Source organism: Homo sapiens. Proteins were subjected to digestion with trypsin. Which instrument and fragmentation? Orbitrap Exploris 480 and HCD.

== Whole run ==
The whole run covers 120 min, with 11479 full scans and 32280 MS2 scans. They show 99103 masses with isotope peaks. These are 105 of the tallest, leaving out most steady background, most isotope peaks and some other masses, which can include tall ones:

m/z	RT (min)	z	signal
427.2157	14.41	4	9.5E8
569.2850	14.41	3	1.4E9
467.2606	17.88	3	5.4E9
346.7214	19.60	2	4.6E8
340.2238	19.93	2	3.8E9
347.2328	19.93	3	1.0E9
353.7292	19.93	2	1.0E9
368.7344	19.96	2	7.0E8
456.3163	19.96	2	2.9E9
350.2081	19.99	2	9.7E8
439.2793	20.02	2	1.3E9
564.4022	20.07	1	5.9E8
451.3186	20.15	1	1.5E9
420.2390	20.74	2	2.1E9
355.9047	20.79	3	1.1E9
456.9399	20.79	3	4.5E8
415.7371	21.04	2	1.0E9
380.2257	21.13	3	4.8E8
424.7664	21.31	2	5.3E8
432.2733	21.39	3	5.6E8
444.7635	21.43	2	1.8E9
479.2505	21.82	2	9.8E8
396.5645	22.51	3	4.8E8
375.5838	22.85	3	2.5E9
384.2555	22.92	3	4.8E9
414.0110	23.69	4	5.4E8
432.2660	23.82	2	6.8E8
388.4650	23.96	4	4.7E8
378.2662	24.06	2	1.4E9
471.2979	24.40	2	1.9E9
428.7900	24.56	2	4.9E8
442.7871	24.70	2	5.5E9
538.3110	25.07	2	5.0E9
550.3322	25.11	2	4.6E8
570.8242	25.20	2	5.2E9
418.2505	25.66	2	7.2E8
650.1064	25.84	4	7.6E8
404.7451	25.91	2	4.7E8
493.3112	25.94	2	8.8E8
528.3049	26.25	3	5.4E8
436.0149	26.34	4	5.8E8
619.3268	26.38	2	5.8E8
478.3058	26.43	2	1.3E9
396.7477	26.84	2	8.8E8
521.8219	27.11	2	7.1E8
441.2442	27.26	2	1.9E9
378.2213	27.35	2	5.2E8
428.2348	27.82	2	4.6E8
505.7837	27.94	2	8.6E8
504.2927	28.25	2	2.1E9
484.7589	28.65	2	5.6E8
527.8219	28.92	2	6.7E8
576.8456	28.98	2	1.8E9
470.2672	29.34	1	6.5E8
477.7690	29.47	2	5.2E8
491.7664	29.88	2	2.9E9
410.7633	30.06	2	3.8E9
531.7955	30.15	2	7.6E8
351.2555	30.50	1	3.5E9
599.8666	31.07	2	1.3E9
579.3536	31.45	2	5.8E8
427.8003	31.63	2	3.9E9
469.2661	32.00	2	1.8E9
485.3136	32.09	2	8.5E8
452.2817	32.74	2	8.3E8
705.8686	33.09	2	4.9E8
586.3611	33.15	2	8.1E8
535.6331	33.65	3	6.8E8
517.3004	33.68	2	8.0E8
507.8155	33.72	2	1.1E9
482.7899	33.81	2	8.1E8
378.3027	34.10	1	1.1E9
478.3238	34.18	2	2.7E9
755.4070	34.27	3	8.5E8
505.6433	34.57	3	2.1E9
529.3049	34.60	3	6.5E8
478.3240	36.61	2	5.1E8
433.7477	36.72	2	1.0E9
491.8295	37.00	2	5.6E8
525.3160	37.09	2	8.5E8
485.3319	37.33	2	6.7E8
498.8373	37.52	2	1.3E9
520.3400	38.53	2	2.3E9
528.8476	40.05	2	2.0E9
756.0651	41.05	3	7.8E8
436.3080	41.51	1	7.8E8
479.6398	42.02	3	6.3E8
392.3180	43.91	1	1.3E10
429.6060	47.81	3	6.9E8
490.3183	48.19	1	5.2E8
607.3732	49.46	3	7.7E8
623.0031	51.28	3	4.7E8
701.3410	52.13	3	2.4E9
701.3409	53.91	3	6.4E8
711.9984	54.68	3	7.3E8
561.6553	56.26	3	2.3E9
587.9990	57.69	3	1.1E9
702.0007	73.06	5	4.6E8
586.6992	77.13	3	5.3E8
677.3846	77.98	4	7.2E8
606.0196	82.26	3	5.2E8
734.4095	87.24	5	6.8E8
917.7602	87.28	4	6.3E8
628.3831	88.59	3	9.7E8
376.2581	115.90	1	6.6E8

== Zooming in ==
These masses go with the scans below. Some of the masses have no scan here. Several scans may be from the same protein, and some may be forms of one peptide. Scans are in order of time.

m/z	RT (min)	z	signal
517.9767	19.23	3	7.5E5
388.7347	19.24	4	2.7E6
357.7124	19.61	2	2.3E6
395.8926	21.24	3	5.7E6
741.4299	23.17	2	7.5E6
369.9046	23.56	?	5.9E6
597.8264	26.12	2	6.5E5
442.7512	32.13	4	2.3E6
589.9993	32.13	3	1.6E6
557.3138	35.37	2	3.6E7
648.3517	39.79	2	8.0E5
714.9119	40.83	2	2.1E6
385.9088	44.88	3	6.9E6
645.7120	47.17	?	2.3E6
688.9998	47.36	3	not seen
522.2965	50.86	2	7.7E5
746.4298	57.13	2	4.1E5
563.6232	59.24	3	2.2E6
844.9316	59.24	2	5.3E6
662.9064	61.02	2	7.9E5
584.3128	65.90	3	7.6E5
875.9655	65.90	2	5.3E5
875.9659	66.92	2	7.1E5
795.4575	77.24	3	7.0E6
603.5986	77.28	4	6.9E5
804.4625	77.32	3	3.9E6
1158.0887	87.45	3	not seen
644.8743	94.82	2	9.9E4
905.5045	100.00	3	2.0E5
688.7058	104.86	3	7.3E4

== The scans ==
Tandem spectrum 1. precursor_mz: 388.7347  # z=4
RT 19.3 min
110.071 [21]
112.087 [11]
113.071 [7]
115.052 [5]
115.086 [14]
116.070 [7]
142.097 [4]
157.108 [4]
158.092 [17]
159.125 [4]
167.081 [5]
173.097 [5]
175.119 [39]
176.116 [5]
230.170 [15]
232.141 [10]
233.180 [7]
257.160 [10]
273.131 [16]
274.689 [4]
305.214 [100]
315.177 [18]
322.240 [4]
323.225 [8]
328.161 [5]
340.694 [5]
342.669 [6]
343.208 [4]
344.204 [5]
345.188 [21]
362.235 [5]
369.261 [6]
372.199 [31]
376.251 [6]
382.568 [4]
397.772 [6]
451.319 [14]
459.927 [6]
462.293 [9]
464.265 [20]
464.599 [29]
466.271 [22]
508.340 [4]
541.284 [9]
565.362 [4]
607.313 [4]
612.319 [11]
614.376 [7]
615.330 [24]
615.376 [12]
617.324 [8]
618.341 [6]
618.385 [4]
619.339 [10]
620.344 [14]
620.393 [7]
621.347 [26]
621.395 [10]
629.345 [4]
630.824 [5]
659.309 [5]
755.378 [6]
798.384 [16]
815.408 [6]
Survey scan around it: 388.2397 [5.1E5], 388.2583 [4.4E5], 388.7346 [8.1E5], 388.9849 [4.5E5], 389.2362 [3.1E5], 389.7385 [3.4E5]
Assignments: cleaved tag at 305.21; y1 at 175.12; y3 at 345.19; y6 2+ at 315.18; y1-NH3 at 158.09; y8-NH3 at 798.38; immonium R-NH3 at 112.09; y6-NH3 at 612.32; y2 at 232.14; y5-NH3 at 541.28; b3 2+ at 462.29; y8 at 815.41; b2 2+ at 397.77; b1 2+ at 369.26; y3 2+ at 173.10; y3-NH3 at 328.16; y6 at 629.35; y1-H2O at 157.11
Peptide: (tmtpro)-K(tmtpro)GEAGRP(ox)GR
Match confidence: good
Source protein: Complement C1q subcomponent subunit A (C1QA, P02745)

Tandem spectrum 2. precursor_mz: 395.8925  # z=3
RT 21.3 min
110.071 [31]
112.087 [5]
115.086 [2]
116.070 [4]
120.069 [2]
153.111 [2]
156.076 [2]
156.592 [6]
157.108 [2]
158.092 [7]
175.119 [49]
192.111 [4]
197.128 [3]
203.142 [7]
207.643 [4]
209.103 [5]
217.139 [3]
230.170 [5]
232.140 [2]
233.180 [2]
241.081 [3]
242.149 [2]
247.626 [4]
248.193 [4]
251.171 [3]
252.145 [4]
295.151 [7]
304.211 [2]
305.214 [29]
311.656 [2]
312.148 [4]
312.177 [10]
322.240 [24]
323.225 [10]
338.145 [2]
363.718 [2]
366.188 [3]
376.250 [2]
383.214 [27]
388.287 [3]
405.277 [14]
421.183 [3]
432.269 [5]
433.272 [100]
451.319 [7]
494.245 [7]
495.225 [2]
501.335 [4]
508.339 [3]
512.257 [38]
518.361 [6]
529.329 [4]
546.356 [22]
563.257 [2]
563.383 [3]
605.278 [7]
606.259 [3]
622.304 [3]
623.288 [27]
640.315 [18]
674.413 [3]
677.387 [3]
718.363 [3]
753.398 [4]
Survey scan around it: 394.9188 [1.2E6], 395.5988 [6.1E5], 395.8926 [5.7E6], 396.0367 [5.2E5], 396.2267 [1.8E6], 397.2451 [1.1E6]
Assignments: b1 at 433.27; y1 at 175.12; y4 at 512.26; immonium H at 110.07; cleaved tag at 305.21; y3 at 383.21; y5-NH3 at 623.29; b2 at 546.36; y5 at 640.32; a1 at 405.28; y2 at 312.18; y1-NH3 at 158.09; y2-NH3 at 295.15; y4-H2O at 494.25; y2 2+ at 156.59; a2 at 518.36; int(AH) at 209.10; immonium R-NH3 at 112.09; b2-NH3 at 529.33; y6 at 753.40; y5-NH3 2+ at 312.15; y4-H2O 2+ at 247.63; y3 2+ at 192.11; y3-NH3 at 366.19; y5-H2O at 622.30; b3 at 674.41; int(EAH) at 338.15; y5-H2O 2+ at 311.66; y1-H2O at 157.11; y4-NH3 at 495.23; int(LQ) at 242.15
Peptide: (tmtpro)-QLQEAHR
Match confidence: firm
Source protein: Utrophin (UTRN, P46939)

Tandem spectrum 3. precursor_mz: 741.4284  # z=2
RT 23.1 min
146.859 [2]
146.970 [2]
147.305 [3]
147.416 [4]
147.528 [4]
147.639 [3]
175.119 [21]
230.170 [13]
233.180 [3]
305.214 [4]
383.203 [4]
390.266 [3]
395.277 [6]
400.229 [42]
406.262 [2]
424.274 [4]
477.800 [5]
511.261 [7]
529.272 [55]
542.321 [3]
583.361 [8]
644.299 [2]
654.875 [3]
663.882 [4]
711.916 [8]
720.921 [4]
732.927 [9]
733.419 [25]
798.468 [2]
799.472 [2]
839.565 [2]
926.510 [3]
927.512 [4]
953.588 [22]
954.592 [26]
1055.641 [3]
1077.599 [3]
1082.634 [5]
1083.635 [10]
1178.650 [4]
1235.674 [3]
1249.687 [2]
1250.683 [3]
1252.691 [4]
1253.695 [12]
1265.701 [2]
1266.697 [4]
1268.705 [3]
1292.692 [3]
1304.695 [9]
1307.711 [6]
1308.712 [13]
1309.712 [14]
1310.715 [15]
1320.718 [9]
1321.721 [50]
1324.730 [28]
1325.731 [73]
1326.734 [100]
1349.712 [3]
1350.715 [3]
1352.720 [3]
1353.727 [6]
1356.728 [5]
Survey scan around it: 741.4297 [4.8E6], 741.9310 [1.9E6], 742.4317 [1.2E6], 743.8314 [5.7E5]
Assignments: y4 at 529.27; y3 at 400.23; b3 13C at 954.59; b3 at 953.59; y1 at 175.12; y4-H2O at 511.26; b4 at 1082.63; cleaved tag at 305.21; y3-NH3 at 383.20; b1 at 406.26; y5 at 644.30
Peptide: (tmtpro)-TK(tmtpro)DEPQR
Match confidence: fair
Source protein: CD9 antigen (CD9, P21926), if the peptide is right

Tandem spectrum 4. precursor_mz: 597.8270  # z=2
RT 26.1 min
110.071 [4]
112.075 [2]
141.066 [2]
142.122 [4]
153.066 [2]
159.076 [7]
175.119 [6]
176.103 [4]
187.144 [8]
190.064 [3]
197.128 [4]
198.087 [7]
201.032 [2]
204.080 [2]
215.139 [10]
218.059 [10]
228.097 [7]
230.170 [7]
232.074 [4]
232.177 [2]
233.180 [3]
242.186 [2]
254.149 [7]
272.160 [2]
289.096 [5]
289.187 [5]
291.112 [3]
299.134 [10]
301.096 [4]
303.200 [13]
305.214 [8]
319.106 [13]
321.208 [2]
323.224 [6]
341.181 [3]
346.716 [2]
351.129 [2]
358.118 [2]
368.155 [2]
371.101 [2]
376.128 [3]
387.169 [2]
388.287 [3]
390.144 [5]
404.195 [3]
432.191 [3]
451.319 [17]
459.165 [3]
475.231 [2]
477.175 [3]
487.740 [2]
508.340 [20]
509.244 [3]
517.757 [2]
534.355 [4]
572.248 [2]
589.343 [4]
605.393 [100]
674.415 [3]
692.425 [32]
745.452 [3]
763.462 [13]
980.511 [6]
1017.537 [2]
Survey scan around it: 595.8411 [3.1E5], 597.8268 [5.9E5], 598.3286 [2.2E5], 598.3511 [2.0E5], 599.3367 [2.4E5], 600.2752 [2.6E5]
Assignments: y3 at 605.39; y4 at 692.43; y2 at 508.34; y1 at 451.32; int(TGC(cam)) at 319.11; y5 at 763.46; b2 at 215.14; int(GC(cam)) at 218.06; a2 at 187.14; cleaved tag at 305.21; b3-H2O at 254.15; int(TG) at 159.08; y7 at 980.51; int(TGC(cam)A) at 390.14; int(GC(cam)A) at 289.10; int(C(cam)A) at 232.07; b2-H2O at 197.13; int(TGC(cam)-H2O) at 301.10; a4 at 404.20; int(GC(cam)-CO) at 190.06; y4-H2O at 674.42; b4 at 432.19; int(GC(cam)AS) at 376.13; y5-H2O at 745.45; y4 2+ at 346.72; b6-H2O at 572.25; b3 at 272.16; int(TG-H2O) at 141.07; int(C(cam)A-CO) at 204.08
Peptide: ITGC(cam)ASPGK(tmtpro)
Match confidence: firm
Source protein: T-complex protein 1 subunit delta (CCT4, P50991)

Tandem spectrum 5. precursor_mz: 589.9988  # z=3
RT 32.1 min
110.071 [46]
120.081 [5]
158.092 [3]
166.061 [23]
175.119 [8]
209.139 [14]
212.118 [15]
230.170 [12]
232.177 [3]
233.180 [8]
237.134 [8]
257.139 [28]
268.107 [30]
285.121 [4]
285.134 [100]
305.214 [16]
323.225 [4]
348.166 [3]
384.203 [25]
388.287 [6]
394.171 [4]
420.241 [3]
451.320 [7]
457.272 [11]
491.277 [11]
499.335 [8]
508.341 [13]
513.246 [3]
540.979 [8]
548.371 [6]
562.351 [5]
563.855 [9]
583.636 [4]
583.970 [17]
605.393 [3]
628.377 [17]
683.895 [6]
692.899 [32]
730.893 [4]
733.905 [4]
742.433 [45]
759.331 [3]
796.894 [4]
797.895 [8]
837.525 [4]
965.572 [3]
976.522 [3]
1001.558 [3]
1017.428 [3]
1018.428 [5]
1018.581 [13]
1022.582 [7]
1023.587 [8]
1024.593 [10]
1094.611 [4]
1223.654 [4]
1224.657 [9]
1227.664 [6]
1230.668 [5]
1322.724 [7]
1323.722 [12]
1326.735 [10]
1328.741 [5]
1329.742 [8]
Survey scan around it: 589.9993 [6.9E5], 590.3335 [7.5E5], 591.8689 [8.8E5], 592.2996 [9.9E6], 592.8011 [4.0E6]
Assignments: b2 at 285.13; immonium H at 110.07; y8 2+ at 742.43; y7 2+ at 692.90; a2 at 257.14; b3 at 384.20; y6 2+ at 628.38; cleaved tag at 305.21; int(HV-CO) at 209.14; y2 at 508.34; y5 2+ at 563.86; y4 2+ at 499.34; y9 3+ at 540.98; int(HV) at 237.13; y1 at 451.32; y7-H2O 2+ at 683.90; immonium F at 120.08; b4 at 513.25
Peptide: FHVEEEGK(tmtpro)GK(tmtpro)
Match confidence: firm
Source protein: Phosphoglycerate kinase 1 (PGK1, P00558)

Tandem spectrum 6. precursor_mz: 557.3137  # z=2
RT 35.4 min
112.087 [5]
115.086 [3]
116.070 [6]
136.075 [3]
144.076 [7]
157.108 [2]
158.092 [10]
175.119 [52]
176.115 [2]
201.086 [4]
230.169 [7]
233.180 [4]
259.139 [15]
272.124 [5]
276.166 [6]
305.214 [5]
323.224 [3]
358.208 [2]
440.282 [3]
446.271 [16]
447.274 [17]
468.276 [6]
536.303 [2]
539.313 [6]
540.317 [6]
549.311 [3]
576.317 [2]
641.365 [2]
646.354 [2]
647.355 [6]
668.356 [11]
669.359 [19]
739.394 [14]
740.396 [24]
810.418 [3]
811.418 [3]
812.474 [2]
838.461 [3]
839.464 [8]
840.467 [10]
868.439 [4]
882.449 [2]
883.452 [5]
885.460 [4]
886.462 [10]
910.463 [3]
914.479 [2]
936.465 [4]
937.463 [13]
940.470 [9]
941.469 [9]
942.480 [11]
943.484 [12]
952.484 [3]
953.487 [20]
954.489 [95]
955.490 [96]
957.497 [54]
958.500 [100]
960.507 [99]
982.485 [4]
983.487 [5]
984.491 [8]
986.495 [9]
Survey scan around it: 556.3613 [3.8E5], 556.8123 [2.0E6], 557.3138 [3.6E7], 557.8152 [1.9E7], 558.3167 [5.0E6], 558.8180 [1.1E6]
Assignments: y1 at 175.12; y4 at 446.27; y2-NH3 at 259.14; b4 at 739.39; b3 at 668.36; y1-NH3 at 158.09; y2 at 276.17; b1 at 468.28; b2 at 539.31; immonium R-NH3 at 112.09; cleaved tag at 305.21; a1 at 440.28; b5 at 838.46; immonium Y at 136.08; y3-NH3 at 358.21; y1-H2O at 157.11; y6 at 646.35
Peptide: (tmtpro)-YAEAVTR
Match confidence: firm
Source protein: Phosphoglycerate kinase 1 (PGK1, P00558)

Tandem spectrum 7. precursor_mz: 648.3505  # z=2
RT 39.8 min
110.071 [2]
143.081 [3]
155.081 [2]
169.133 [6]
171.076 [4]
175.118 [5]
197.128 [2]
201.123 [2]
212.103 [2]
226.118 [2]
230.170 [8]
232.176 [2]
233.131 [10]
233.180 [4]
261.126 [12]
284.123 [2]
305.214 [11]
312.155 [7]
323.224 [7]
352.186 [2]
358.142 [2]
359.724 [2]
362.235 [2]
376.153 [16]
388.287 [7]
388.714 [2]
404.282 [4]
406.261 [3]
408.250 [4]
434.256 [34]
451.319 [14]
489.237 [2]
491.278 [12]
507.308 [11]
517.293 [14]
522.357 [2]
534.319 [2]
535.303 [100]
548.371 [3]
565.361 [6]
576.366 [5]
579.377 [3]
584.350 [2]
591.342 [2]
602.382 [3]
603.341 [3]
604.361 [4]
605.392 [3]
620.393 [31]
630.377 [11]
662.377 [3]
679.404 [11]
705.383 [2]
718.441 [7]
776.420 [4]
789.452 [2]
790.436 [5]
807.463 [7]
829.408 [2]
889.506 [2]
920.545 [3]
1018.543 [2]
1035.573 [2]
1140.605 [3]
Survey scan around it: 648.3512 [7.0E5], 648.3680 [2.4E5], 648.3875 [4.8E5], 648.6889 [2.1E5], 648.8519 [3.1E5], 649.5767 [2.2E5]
Assignments: b3 at 376.15; y1 at 451.32; b2 at 261.13; y3 at 679.40; cleaved tag at 305.21; a2 at 233.13; y4 at 807.46; b3-CH4SO at 312.16; y2 at 565.36; y4-NH3 at 790.44; y3-NH3 at 662.38; y5 at 920.55; b4 at 489.24; b2-CH4SO at 197.13; b3-H2O at 358.14; y6-NH3 at 1018.54; y6 at 1035.57; y4-H2O at 789.45
Peptide: M(ox)LDLQNNK(tmtpro)
Match confidence: firm
Source protein: Asporin (ASPN, Q9BXN1)

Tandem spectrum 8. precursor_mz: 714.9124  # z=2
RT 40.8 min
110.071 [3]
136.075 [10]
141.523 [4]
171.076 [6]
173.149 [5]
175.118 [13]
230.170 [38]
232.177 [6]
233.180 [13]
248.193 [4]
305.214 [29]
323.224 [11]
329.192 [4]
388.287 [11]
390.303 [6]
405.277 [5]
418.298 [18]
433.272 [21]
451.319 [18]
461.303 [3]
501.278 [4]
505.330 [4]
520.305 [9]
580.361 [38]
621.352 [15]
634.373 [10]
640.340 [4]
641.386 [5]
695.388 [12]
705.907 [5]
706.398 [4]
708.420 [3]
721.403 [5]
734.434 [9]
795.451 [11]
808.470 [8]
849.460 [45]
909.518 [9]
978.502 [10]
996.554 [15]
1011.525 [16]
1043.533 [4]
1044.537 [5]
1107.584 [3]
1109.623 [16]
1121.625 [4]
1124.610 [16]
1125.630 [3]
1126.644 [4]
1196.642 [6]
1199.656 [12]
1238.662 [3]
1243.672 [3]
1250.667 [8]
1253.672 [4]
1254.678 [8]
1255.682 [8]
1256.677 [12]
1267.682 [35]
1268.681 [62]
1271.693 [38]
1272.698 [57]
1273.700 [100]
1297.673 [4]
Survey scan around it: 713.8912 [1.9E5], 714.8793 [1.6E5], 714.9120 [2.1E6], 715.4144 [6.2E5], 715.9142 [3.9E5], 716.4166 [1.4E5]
Assignments: b5 at 849.46; y2 at 580.36; cleaved tag at 305.21; y1 at 451.32; b1 at 418.30; y6 at 1011.53; y4 at 795.45; b6 at 978.50; b3 at 634.37; a1 at 390.30; precursor-H2O 2+ at 705.91; b4 at 721.40; precursor-NH3 2+ at 706.40; b2 at 505.33; y3 at 708.42
Peptide: (tmtpro)-LSESQEK(tmtpro)
Match confidence: firm
Source protein: Utrophin (UTRN, P46939) (or a close relative)

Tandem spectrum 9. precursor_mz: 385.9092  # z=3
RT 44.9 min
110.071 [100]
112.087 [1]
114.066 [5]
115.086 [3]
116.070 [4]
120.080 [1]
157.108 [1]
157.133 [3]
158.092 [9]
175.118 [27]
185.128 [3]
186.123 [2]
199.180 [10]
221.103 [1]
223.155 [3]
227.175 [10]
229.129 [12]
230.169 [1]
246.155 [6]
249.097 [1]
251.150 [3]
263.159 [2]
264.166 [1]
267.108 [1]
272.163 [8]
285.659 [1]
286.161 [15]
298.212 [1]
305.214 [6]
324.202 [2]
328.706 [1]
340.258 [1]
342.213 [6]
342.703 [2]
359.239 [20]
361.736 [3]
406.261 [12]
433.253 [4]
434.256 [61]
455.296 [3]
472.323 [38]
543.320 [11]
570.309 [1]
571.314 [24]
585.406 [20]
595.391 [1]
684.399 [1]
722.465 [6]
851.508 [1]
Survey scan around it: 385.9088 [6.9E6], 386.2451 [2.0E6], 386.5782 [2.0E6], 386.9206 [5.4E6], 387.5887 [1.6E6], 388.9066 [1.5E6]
Assignments: immonium H at 110.07; b1 at 434.26; y4 at 472.32; y1 at 175.12; b2 at 571.31; y3 at 359.24; y5 at 585.41; b2 2+ at 286.16; y2-NH3 at 229.13; a1 at 406.26; a2 at 543.32; int(LL) at 227.18; int(LL-CO) at 199.18; y1-NH3 at 158.09; y2 at 246.16; cleaved tag at 305.21; y3-NH3 at 342.21; y6 at 722.47; int(HL) at 251.15; int(HL-CO) at 223.16; int(LA-CO) at 157.13; y4-NH3 at 455.30; y6 2+ at 361.74; int(LA) at 185.13; b3 2+ at 342.70; immonium R-NH3 at 112.09; b3 at 684.40; int(LLL) at 340.26; int(LLA) at 298.21; y1-H2O at 157.11
Peptide: (tmtpro)-EHLLLAR
Match confidence: firm
Source protein: Elongation factor Tu, mitochondrial (TUFM, P49411)

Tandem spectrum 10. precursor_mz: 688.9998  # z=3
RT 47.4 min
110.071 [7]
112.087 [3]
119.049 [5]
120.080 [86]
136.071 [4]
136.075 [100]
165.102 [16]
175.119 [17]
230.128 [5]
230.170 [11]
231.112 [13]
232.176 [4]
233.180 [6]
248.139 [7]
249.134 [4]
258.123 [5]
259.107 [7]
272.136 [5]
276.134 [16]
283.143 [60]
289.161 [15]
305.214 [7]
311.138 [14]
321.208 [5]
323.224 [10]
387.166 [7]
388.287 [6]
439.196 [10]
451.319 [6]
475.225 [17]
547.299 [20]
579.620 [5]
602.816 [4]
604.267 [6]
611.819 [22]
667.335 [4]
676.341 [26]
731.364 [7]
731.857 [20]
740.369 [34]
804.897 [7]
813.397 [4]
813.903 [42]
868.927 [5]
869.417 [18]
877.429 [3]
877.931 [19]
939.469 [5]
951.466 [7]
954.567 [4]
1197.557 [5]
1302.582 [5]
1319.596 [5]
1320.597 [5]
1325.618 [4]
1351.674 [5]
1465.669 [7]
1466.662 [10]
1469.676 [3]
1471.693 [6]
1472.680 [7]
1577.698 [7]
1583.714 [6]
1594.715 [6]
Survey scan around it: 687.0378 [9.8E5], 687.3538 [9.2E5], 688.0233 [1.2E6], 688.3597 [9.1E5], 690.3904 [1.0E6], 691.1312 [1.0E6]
Assignments: immonium Y at 136.08; immonium F at 120.08; a2 at 283.14; y11 2+ at 813.90; y10 2+ at 740.37; y9 2+ at 676.34; y8 2+ at 611.82; y10-NH3 2+ at 731.86; y7 2+ at 547.30; y12 2+ at 877.93; y12-NH3 2+ at 869.42; y4 at 475.23; y1 at 175.12; int(FQ) at 276.13; y2 at 289.16; b2 at 311.14; b3 at 439.20; b9 2+ at 731.36; y13 2+ at 951.47; int(FQ-CO) at 248.14; y11-H2O 2+ at 804.90; cleaved tag at 305.21; y5 at 604.27; y9 at 1351.67; y2-NH3 at 272.14; y12-H2O 2+ at 868.93; y9-H2O 2+ at 667.34; y8-H2O 2+ at 602.82; immonium R-NH3 at 112.09
Peptide: YFQFQEEGK(tmtpro)EGENR
Match confidence: firm
Source protein: Actin-related protein 2/3 complex subunit 2 (ARPC2, O15144)

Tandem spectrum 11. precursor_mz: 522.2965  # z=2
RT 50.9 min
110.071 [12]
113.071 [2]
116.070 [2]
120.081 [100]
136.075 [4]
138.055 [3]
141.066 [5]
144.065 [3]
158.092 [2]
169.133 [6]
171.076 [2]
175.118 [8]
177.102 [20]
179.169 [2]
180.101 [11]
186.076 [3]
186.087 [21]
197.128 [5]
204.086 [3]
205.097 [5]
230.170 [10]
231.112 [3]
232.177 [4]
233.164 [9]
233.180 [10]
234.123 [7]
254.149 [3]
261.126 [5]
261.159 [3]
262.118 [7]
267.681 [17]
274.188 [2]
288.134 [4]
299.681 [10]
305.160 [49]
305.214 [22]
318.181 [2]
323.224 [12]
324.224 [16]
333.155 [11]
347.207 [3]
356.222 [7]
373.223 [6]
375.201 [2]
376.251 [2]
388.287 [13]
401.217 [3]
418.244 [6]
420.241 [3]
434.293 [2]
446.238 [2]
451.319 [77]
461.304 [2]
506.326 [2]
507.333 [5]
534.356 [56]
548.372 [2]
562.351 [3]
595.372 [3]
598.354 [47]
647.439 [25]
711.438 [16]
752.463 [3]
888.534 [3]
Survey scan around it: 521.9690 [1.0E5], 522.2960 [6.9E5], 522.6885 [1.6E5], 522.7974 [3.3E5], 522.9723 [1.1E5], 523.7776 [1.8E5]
Assignments: immonium F at 120.08; y1 at 451.32; y2-CH4SO at 534.36; a4 at 305.16; y2 at 598.35; y3-CH4SO at 647.44; cleaved tag at 305.21; b3 at 186.09; y3 at 711.44; b4 at 333.16; int(GGF) at 262.12; a5 at 418.24; int(GFL) at 318.18; a3 at 158.09; b5 at 446.24; int(GGFL) at 375.20; y1-NH3 at 434.29
Peptide: AGGFLM(ox)K(tmtpro)
Match confidence: good
Source protein: Phosphoglycerate kinase 1 (PGK1, P00558)

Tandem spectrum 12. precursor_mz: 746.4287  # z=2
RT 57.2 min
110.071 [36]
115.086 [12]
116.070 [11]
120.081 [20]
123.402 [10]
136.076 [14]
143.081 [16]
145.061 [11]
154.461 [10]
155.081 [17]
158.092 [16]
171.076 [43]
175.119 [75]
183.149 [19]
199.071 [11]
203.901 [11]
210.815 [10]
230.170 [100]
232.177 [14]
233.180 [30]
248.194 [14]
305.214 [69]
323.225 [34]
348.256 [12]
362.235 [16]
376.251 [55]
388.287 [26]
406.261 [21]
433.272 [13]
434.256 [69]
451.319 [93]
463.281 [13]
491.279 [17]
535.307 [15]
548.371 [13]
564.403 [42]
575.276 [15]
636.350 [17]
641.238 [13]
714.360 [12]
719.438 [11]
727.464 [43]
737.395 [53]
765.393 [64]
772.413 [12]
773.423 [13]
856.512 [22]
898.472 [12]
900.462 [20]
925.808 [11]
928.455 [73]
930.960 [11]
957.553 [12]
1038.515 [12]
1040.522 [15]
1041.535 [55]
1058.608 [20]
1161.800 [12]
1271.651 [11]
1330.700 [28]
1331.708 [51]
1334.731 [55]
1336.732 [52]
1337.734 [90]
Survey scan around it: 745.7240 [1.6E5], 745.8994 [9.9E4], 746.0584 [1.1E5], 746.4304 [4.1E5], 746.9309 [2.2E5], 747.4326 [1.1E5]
Assignments: y1 at 451.32; b5 at 928.46; b1 at 434.26; cleaved tag at 305.21; b4 at 765.39; b6 at 1041.54; a4 at 737.40; y3 at 727.46; y2 at 564.40; y4 at 856.51; a1 at 406.26; a5 at 900.46; y6 at 1058.61; b3 at 636.35; b2 at 535.31; immonium Y at 136.08; y5 at 957.55
Peptide: (tmtpro)-ETTEYLK(tmtpro)
Match confidence: firm
Source protein: Utrophin (UTRN, P46939)

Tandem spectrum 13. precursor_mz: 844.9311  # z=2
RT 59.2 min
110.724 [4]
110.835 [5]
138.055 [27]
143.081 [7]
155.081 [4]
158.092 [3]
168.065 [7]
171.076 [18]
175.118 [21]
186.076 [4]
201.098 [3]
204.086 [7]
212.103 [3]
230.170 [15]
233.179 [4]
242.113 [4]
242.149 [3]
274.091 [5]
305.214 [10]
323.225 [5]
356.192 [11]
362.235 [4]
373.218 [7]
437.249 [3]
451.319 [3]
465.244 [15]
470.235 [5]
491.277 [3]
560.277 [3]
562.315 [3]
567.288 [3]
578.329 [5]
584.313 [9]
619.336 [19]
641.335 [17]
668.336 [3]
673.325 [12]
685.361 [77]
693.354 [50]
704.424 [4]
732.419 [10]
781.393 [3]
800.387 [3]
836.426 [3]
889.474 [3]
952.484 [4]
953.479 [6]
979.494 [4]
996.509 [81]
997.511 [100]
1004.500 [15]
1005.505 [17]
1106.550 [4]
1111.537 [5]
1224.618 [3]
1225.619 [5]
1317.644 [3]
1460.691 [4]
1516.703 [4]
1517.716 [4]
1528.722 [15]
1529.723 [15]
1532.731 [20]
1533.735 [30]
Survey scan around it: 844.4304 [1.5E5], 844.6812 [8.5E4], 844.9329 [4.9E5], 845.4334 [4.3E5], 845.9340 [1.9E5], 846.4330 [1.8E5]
Assignments: y9 13C at 997.51; y9 at 996.51; y6 at 685.36; b3 at 693.35; y1 at 175.12; b6 13C at 1005.51; b1 at 465.24; b6 at 1004.50; y3-NH3 at 356.19; cleaved tag at 305.21; y5 at 584.31; y3 at 373.22; b2 at 578.33; y4-NH3 at 470.24; y10 at 1111.54; int(PN) at 212.10; a1 at 437.25; precursor-NH3 2+ at 836.43; y1-NH3 at 158.09; b5 at 889.47; y5-NH3 at 567.29; y11 at 1224.62; y6-NH3 at 668.34; y7 at 800.39
Peptide: (tmtpro)-C(cam)LDPVDTPNPTR
Match confidence: firm
Source protein: Antileukoproteinase (SLPI, P03973)

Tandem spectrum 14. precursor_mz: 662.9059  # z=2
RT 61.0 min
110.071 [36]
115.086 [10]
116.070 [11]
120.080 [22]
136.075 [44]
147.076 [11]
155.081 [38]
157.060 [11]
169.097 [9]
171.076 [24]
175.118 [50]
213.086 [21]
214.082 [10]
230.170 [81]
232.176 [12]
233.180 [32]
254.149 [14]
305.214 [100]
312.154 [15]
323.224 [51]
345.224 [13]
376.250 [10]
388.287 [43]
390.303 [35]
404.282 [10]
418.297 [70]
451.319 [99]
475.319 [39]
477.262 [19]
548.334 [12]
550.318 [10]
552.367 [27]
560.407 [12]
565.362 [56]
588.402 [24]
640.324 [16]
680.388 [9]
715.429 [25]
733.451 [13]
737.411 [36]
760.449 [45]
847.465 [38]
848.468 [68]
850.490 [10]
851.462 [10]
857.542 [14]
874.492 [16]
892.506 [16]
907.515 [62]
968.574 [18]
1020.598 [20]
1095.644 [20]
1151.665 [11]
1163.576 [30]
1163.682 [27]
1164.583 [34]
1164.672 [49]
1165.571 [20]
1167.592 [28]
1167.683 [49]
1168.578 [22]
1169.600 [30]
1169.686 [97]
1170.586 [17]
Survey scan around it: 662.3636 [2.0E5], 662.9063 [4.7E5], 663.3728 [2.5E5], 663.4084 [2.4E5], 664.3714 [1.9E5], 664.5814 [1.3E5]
Assignments: cleaved tag at 305.21; y1 at 451.32; b1 at 418.30; y6 at 907.52; y2 at 565.36; b5 at 760.45; b2 at 475.32; y4 at 737.41; a1 at 390.30; b3 at 588.40; b6 at 874.49; y2-NH3 at 548.33; a3 at 560.41; y5 at 850.49; y3 at 680.39
Peptide: (tmtpro)-LGLGN(deam)NK(tmtpro)
Match confidence: firm
Source protein: Asporin (ASPN, Q9BXN1)

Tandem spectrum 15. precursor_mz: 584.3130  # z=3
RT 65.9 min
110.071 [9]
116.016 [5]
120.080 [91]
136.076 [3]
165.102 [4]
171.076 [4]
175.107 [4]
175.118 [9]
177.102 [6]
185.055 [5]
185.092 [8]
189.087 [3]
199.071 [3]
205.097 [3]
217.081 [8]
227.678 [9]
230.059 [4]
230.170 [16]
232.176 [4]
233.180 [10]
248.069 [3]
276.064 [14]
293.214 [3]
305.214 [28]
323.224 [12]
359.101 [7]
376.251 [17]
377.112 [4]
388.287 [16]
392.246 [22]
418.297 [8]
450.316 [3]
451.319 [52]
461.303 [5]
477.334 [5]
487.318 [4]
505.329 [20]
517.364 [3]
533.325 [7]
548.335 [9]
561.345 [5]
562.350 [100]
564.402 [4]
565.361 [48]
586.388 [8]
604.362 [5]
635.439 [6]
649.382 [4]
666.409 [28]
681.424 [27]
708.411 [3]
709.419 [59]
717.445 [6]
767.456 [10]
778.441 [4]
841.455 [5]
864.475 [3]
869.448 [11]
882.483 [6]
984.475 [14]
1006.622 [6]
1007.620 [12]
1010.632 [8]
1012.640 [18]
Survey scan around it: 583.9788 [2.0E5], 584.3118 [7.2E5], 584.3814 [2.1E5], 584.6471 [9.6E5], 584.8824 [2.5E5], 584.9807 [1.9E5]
Assignments: b3 at 562.35; immonium F at 120.08; b4 at 709.42; y1 at 451.32; y2 at 565.36; cleaved tag at 305.21; y3 at 666.41; a4 at 681.42; b1 at 392.25; b2 at 505.33; b6 at 984.48; int(C(cam)D) at 276.06; b5 at 869.45; y4 at 767.46; y2-NH3 at 548.34; int(DT) at 217.08; int(C(cam)DT-H2O) at 359.10; int(GF-CO) at 177.10; y5 at 882.48; a5 at 841.46; a2 at 477.33; b2-H2O at 487.32; y3-NH3 at 649.38; int(C(cam)DT) at 377.11; int(DT-H2O) at 199.07; int(C(cam)D-CO) at 248.07; int(GF) at 205.10; int(DT-CO) at 189.09; y5-H2O at 864.48
Peptide: (tmtpro)-SLGFC(cam)DTTNK(tmtpro)
Match confidence: firm
Source protein: Complement C1q subcomponent subunit A (C1QA, P02745)

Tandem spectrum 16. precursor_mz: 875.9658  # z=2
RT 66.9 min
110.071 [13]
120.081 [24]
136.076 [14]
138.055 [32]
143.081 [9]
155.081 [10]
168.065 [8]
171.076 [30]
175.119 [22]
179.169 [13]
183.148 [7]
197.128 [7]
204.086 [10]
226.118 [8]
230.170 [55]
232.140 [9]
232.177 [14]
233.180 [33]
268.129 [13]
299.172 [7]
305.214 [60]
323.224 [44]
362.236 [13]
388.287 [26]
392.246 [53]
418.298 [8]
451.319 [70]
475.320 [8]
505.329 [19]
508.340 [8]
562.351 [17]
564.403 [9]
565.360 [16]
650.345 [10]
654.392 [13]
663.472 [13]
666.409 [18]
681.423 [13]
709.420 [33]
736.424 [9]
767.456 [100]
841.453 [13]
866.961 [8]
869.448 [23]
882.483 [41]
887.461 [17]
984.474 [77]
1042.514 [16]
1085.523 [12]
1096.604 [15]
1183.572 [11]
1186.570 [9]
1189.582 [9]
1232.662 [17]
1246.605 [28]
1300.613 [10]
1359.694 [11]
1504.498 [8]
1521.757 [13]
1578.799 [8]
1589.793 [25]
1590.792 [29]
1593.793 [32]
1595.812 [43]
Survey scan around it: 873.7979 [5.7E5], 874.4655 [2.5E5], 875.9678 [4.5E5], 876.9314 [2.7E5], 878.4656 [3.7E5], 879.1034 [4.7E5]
The same neutral mass as scan 15, in a different charge state. Shared peaks include that scan's b4, b5, b6, y1, y2, y3, y4 and y5.
Assignments: y4 at 767.46; b6 at 984.47; y1 at 451.32; cleaved tag at 305.21; b1 at 392.25; y5 at 882.48; b4 at 709.42; y8 at 1246.61; immonium F at 120.08; b5 at 869.45; b2 at 505.33; y3 at 666.41; b3 at 562.35; y2 at 565.36; y6 at 1042.51; a4 at 681.42; a5 at 841.45; b7 at 1085.52; y9 at 1359.69; b9 at 1300.61; b8 at 1186.57; y7 at 1189.58; precursor-H2O 2+ at 866.96
Peptide: (tmtpro)-SLGFC(cam)DTTNK(tmtpro)
Match confidence: firm
Source protein: Complement C1q subcomponent subunit A (C1QA, P02745)

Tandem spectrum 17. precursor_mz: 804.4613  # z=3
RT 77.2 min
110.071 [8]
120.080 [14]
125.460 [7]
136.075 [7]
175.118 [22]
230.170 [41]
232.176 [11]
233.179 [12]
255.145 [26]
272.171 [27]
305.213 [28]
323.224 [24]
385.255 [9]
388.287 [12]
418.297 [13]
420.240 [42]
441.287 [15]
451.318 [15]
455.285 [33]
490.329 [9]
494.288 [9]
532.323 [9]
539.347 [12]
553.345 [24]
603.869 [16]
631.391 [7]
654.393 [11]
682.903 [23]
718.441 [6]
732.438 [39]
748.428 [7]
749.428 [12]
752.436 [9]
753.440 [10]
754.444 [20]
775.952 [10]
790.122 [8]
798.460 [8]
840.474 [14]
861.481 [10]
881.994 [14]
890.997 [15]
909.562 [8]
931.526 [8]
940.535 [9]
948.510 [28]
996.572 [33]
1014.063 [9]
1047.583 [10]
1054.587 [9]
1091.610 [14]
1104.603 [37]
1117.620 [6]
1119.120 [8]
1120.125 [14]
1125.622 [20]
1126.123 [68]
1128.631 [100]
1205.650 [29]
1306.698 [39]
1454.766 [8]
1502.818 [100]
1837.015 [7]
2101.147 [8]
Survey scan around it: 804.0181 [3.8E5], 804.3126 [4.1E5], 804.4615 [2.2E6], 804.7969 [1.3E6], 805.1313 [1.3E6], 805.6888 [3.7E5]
Assignments: y14 at 1502.82; b1 at 420.24; y6 at 732.44; y12 at 1306.70; y10 at 1104.60; b3 2+ at 455.29; y16 2+ at 996.57; y11 at 1205.65; cleaved tag at 305.21; y8 at 948.51; y2 at 272.17; y2-NH3 at 255.15; b5 2+ at 553.35; b8 2+ at 682.90; y1 at 175.12; b6 2+ at 603.87; b12 2+ at 891.00; immonium F at 120.08; b11 2+ at 840.47; b12-H2O 2+ at 881.99; b7 2+ at 654.39; y7 at 861.48; b10 2+ at 775.95; y9 at 1047.58; y4 at 532.32; int(GK(tmtpro)) at 490.33; b14 2+ at 1014.06; b13 2+ at 940.54; y3 at 385.26; b13-H2O 2+ at 931.53; precursor-H2O 3+ at 798.46; b3 at 909.56; y5 at 631.39
Peptide: (tmtpro)-N(deam)GK(tmtpro)PVTTGVSETVFLPR
Match confidence: firm
Source protein: HLA class II histocompatibility antigen, DR alpha chain (HLA-DRA, P01903)

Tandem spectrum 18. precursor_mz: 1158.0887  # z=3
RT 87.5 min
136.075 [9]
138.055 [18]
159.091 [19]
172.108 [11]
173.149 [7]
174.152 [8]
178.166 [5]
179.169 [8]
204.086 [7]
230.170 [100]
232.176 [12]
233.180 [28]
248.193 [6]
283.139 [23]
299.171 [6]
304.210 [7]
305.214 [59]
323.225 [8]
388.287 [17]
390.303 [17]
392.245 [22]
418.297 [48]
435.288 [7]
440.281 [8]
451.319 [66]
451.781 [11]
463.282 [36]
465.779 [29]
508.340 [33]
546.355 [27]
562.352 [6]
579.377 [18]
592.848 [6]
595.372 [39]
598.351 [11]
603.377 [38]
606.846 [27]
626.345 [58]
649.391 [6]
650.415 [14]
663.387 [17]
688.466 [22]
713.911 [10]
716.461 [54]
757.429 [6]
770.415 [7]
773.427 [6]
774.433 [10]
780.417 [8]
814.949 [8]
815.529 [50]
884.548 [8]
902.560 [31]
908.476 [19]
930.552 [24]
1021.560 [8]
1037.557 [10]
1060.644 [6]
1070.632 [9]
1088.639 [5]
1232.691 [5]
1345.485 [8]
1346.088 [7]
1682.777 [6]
Assignments: none made
Peptide: no confident match

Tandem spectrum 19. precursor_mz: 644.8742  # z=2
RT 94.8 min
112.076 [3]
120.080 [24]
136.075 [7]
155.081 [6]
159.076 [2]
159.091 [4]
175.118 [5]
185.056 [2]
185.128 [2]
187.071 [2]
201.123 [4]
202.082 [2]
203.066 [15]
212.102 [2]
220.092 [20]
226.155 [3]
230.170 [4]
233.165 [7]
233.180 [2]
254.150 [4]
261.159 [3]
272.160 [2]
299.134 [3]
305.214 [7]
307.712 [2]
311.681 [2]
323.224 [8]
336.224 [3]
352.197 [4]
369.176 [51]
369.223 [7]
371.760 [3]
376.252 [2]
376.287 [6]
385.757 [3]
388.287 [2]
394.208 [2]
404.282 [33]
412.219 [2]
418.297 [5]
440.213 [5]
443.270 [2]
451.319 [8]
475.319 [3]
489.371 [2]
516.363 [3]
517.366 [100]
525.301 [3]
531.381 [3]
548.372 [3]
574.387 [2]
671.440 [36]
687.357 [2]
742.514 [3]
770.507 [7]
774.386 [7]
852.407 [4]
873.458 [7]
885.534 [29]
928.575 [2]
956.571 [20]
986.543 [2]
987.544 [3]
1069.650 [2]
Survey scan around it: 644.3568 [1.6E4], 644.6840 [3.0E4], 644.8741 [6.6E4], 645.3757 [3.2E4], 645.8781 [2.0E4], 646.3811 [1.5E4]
Assignments: b2 at 517.37; int(PGVD) at 369.18; b4 at 671.44; b1 at 404.28; b6 at 885.53; b7 at 956.57; y2 at 220.09; y2-NH3 at 203.07; b5 at 770.51; cleaved tag at 305.21; a1 at 376.29; int(PG) at 155.08; int(PGVDA) at 440.21; int(PGV) at 254.15; int(LS) at 201.12; a5 at 742.51; a2 at 489.37; int(DA-CO) at 159.08; int(ALS) at 272.16; int(DA) at 187.07; a7 at 928.58; y2-H2O at 202.08; b8 at 1069.65; int(AL) at 185.13
Peptide: (tmtpro)-VLPGVDALSN
Match confidence: firm
Source protein: Phosphoglycerate kinase 1 (PGK1, P00558)

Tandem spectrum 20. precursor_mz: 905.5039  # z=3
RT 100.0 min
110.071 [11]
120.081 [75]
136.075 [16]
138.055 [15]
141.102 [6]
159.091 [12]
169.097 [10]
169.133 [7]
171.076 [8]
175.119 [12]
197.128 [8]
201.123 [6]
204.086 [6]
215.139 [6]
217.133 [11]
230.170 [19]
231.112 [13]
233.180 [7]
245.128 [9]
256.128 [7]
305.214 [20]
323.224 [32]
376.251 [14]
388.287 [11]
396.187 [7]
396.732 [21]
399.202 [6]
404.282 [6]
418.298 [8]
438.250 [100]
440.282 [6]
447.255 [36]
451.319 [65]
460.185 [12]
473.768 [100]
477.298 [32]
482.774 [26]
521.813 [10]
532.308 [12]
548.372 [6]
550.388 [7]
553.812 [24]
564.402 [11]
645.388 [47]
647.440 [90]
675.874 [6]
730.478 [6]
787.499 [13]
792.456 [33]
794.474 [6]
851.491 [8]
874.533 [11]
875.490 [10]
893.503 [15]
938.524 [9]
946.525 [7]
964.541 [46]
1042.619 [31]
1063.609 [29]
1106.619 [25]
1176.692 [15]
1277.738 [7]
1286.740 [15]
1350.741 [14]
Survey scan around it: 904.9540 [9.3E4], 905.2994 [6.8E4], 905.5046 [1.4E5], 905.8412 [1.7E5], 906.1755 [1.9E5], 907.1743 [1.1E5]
Assignments: y3 at 647.44; immonium F at 120.08; y1 at 451.32; b4 at 645.39; b7 at 964.54; b5 at 792.46; b2 at 477.30; y8-CH4SO at 1042.62; b8 at 1063.61; y8 at 1106.62; y8 2+ at 553.81; cleaved tag at 305.21; b6 at 893.50; y10-CH4SO at 1286.74; b9 at 1176.69; b1 at 376.25; y10 at 1350.74; y5-CH4SO at 787.50; int(PASGM(ox)) at 460.19; int(PF-CO) at 217.13; y6-CH4SO at 874.53; y8-CH4SO 2+ at 521.81; int(PA) at 169.10; b6-H2O at 875.49; y6 at 938.52; int(PF) at 245.13; y5 at 851.49; int(PV) at 197.13; int(PAS) at 256.13; b7-H2O at 946.53; y2 at 550.39; b10 at 1277.74; int(PV-CO) at 169.13; y10 2+ at 675.87; int(LT) at 215.14; int(PA-CO) at 141.10; y4-CH4SO at 730.48; y4 at 794.47
Peptide: (tmtpro)-ATPAFTAVLTSPFPASGM(ox)PVK(tmtpro)
Match confidence: firm
Source protein: Collagen alpha-2(VIII) chain (COL8A2, P25067)

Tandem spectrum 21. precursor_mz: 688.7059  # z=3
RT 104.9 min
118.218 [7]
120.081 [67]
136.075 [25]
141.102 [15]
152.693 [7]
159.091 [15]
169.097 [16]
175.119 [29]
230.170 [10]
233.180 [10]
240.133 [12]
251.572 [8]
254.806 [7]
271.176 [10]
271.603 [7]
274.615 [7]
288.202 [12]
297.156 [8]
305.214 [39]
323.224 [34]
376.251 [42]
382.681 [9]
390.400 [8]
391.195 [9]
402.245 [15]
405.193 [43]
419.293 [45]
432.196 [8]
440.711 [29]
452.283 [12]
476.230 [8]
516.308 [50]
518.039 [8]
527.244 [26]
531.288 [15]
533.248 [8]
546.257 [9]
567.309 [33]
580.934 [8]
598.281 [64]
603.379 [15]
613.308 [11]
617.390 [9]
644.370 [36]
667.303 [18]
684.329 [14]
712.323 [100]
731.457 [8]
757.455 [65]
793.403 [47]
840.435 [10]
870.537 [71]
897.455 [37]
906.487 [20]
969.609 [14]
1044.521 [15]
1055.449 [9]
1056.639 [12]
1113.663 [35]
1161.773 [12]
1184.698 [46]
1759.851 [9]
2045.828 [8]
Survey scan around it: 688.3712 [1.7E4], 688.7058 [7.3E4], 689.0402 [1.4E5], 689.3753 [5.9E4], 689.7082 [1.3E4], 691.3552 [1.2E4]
Assignments: b4 at 712.32; y7 at 870.54; y6 at 757.46; b3 at 598.28; y11 at 1184.70; b1 at 376.25; cleaved tag at 305.21; y5 at 644.37; y10 at 1113.66; y1 at 175.12; b2 at 527.24; int(PA) at 169.10; int(PA-CO) at 141.10; y3 at 402.25; y4 at 531.29; a4 at 684.33; y8 at 969.61; y2 at 288.20; y9 at 1056.64; int(PAA) at 240.13; y2-NH3 at 271.18; int(PAAG) at 297.16
Peptide: (tmtpro)-AC(triox)ANPAAGSVILLENLR
Match confidence: good
Source protein: Phosphoglycerate kinase 1 (PGK1, P00558)

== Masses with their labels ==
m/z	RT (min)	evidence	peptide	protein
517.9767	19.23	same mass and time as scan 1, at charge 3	(tmtpro)-K(tmtpro)GEAGRP(ox)GR	C1QA
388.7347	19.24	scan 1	(tmtpro)-K(tmtpro)GEAGRP(ox)GR	C1QA
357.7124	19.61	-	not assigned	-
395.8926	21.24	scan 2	(tmtpro)-QLQEAHR	UTRN
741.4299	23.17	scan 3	(tmtpro)-TK(tmtpro)DEPQR (uncertain)	CD9, if the peptide is right
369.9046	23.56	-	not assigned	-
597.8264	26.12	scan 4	ITGC(cam)ASPGK(tmtpro)	CCT4
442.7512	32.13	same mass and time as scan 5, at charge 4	FHVEEEGK(tmtpro)GK(tmtpro)	PGK1
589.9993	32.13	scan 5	FHVEEEGK(tmtpro)GK(tmtpro)	PGK1
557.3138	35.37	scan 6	(tmtpro)-YAEAVTR	PGK1
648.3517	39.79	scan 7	M(ox)LDLQNNK(tmtpro)	ASPN
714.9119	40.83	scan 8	(tmtpro)-LSESQEK(tmtpro)	UTRN (or a close relative)
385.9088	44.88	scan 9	(tmtpro)-EHLLLAR	TUFM
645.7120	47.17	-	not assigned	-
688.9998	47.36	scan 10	YFQFQEEGK(tmtpro)EGENR	ARPC2
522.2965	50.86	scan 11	AGGFLM(ox)K(tmtpro)	PGK1
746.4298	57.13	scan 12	(tmtpro)-ETTEYLK(tmtpro)	UTRN
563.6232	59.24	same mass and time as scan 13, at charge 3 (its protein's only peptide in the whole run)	(tmtpro)-C(cam)LDPVDTPNPTR	SLPI (rests on one peptide)
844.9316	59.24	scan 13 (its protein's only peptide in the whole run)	(tmtpro)-C(cam)LDPVDTPNPTR	SLPI (rests on one peptide)
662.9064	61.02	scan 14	(tmtpro)-LGLGN(deam)NK(tmtpro)	ASPN
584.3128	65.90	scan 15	(tmtpro)-SLGFC(cam)DTTNK(tmtpro)	C1QA
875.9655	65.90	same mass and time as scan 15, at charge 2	(tmtpro)-SLGFC(cam)DTTNK(tmtpro)	C1QA
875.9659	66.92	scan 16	(tmtpro)-SLGFC(cam)DTTNK(tmtpro)	C1QA
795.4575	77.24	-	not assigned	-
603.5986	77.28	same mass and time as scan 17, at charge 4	(tmtpro)-N(deam)GK(tmtpro)PVTTGVSETVFLPR	HLA-DRA
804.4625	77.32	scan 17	(tmtpro)-N(deam)GK(tmtpro)PVTTGVSETVFLPR	HLA-DRA
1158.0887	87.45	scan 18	not assigned	-
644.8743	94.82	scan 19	(tmtpro)-VLPGVDALSN	PGK1
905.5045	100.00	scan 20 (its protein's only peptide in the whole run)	(tmtpro)-ATPAFTAVLTSPFPASGM(ox)PVK(tmtpro)	COL8A2 (rests on one peptide)
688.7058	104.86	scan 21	(tmtpro)-AC(triox)ANPAAGSVILLENLR	PGK1

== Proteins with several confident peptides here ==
- Scans 1, 15 and 16: 2 peptides of Complement C1q subcomponent subunit A (C1QA, P02745). These scans cover residues 33-41 and 186-195 of its 245 residues.
- Scans 2, 8 and 12: 3 peptides of Utrophin (UTRN, P46939). These scans cover residues 1120-1126, 2415-2421 and 2794-2800 of its 3433 residues. 1 of the peptides could also come from a close relative.
- Scans 5, 6, 11, 19 and 21: 5 peptides of Phosphoglycerate kinase 1 (PGK1, P00558). These scans cover residues 107-133, 185-191, 324-330 and 407-416 of its 417 residues.
- Scans 7 and 14: 2 peptides of Asporin (ASPN, Q9BXN1). These scans cover residues 106-113 and 270-276 of its 380 residues.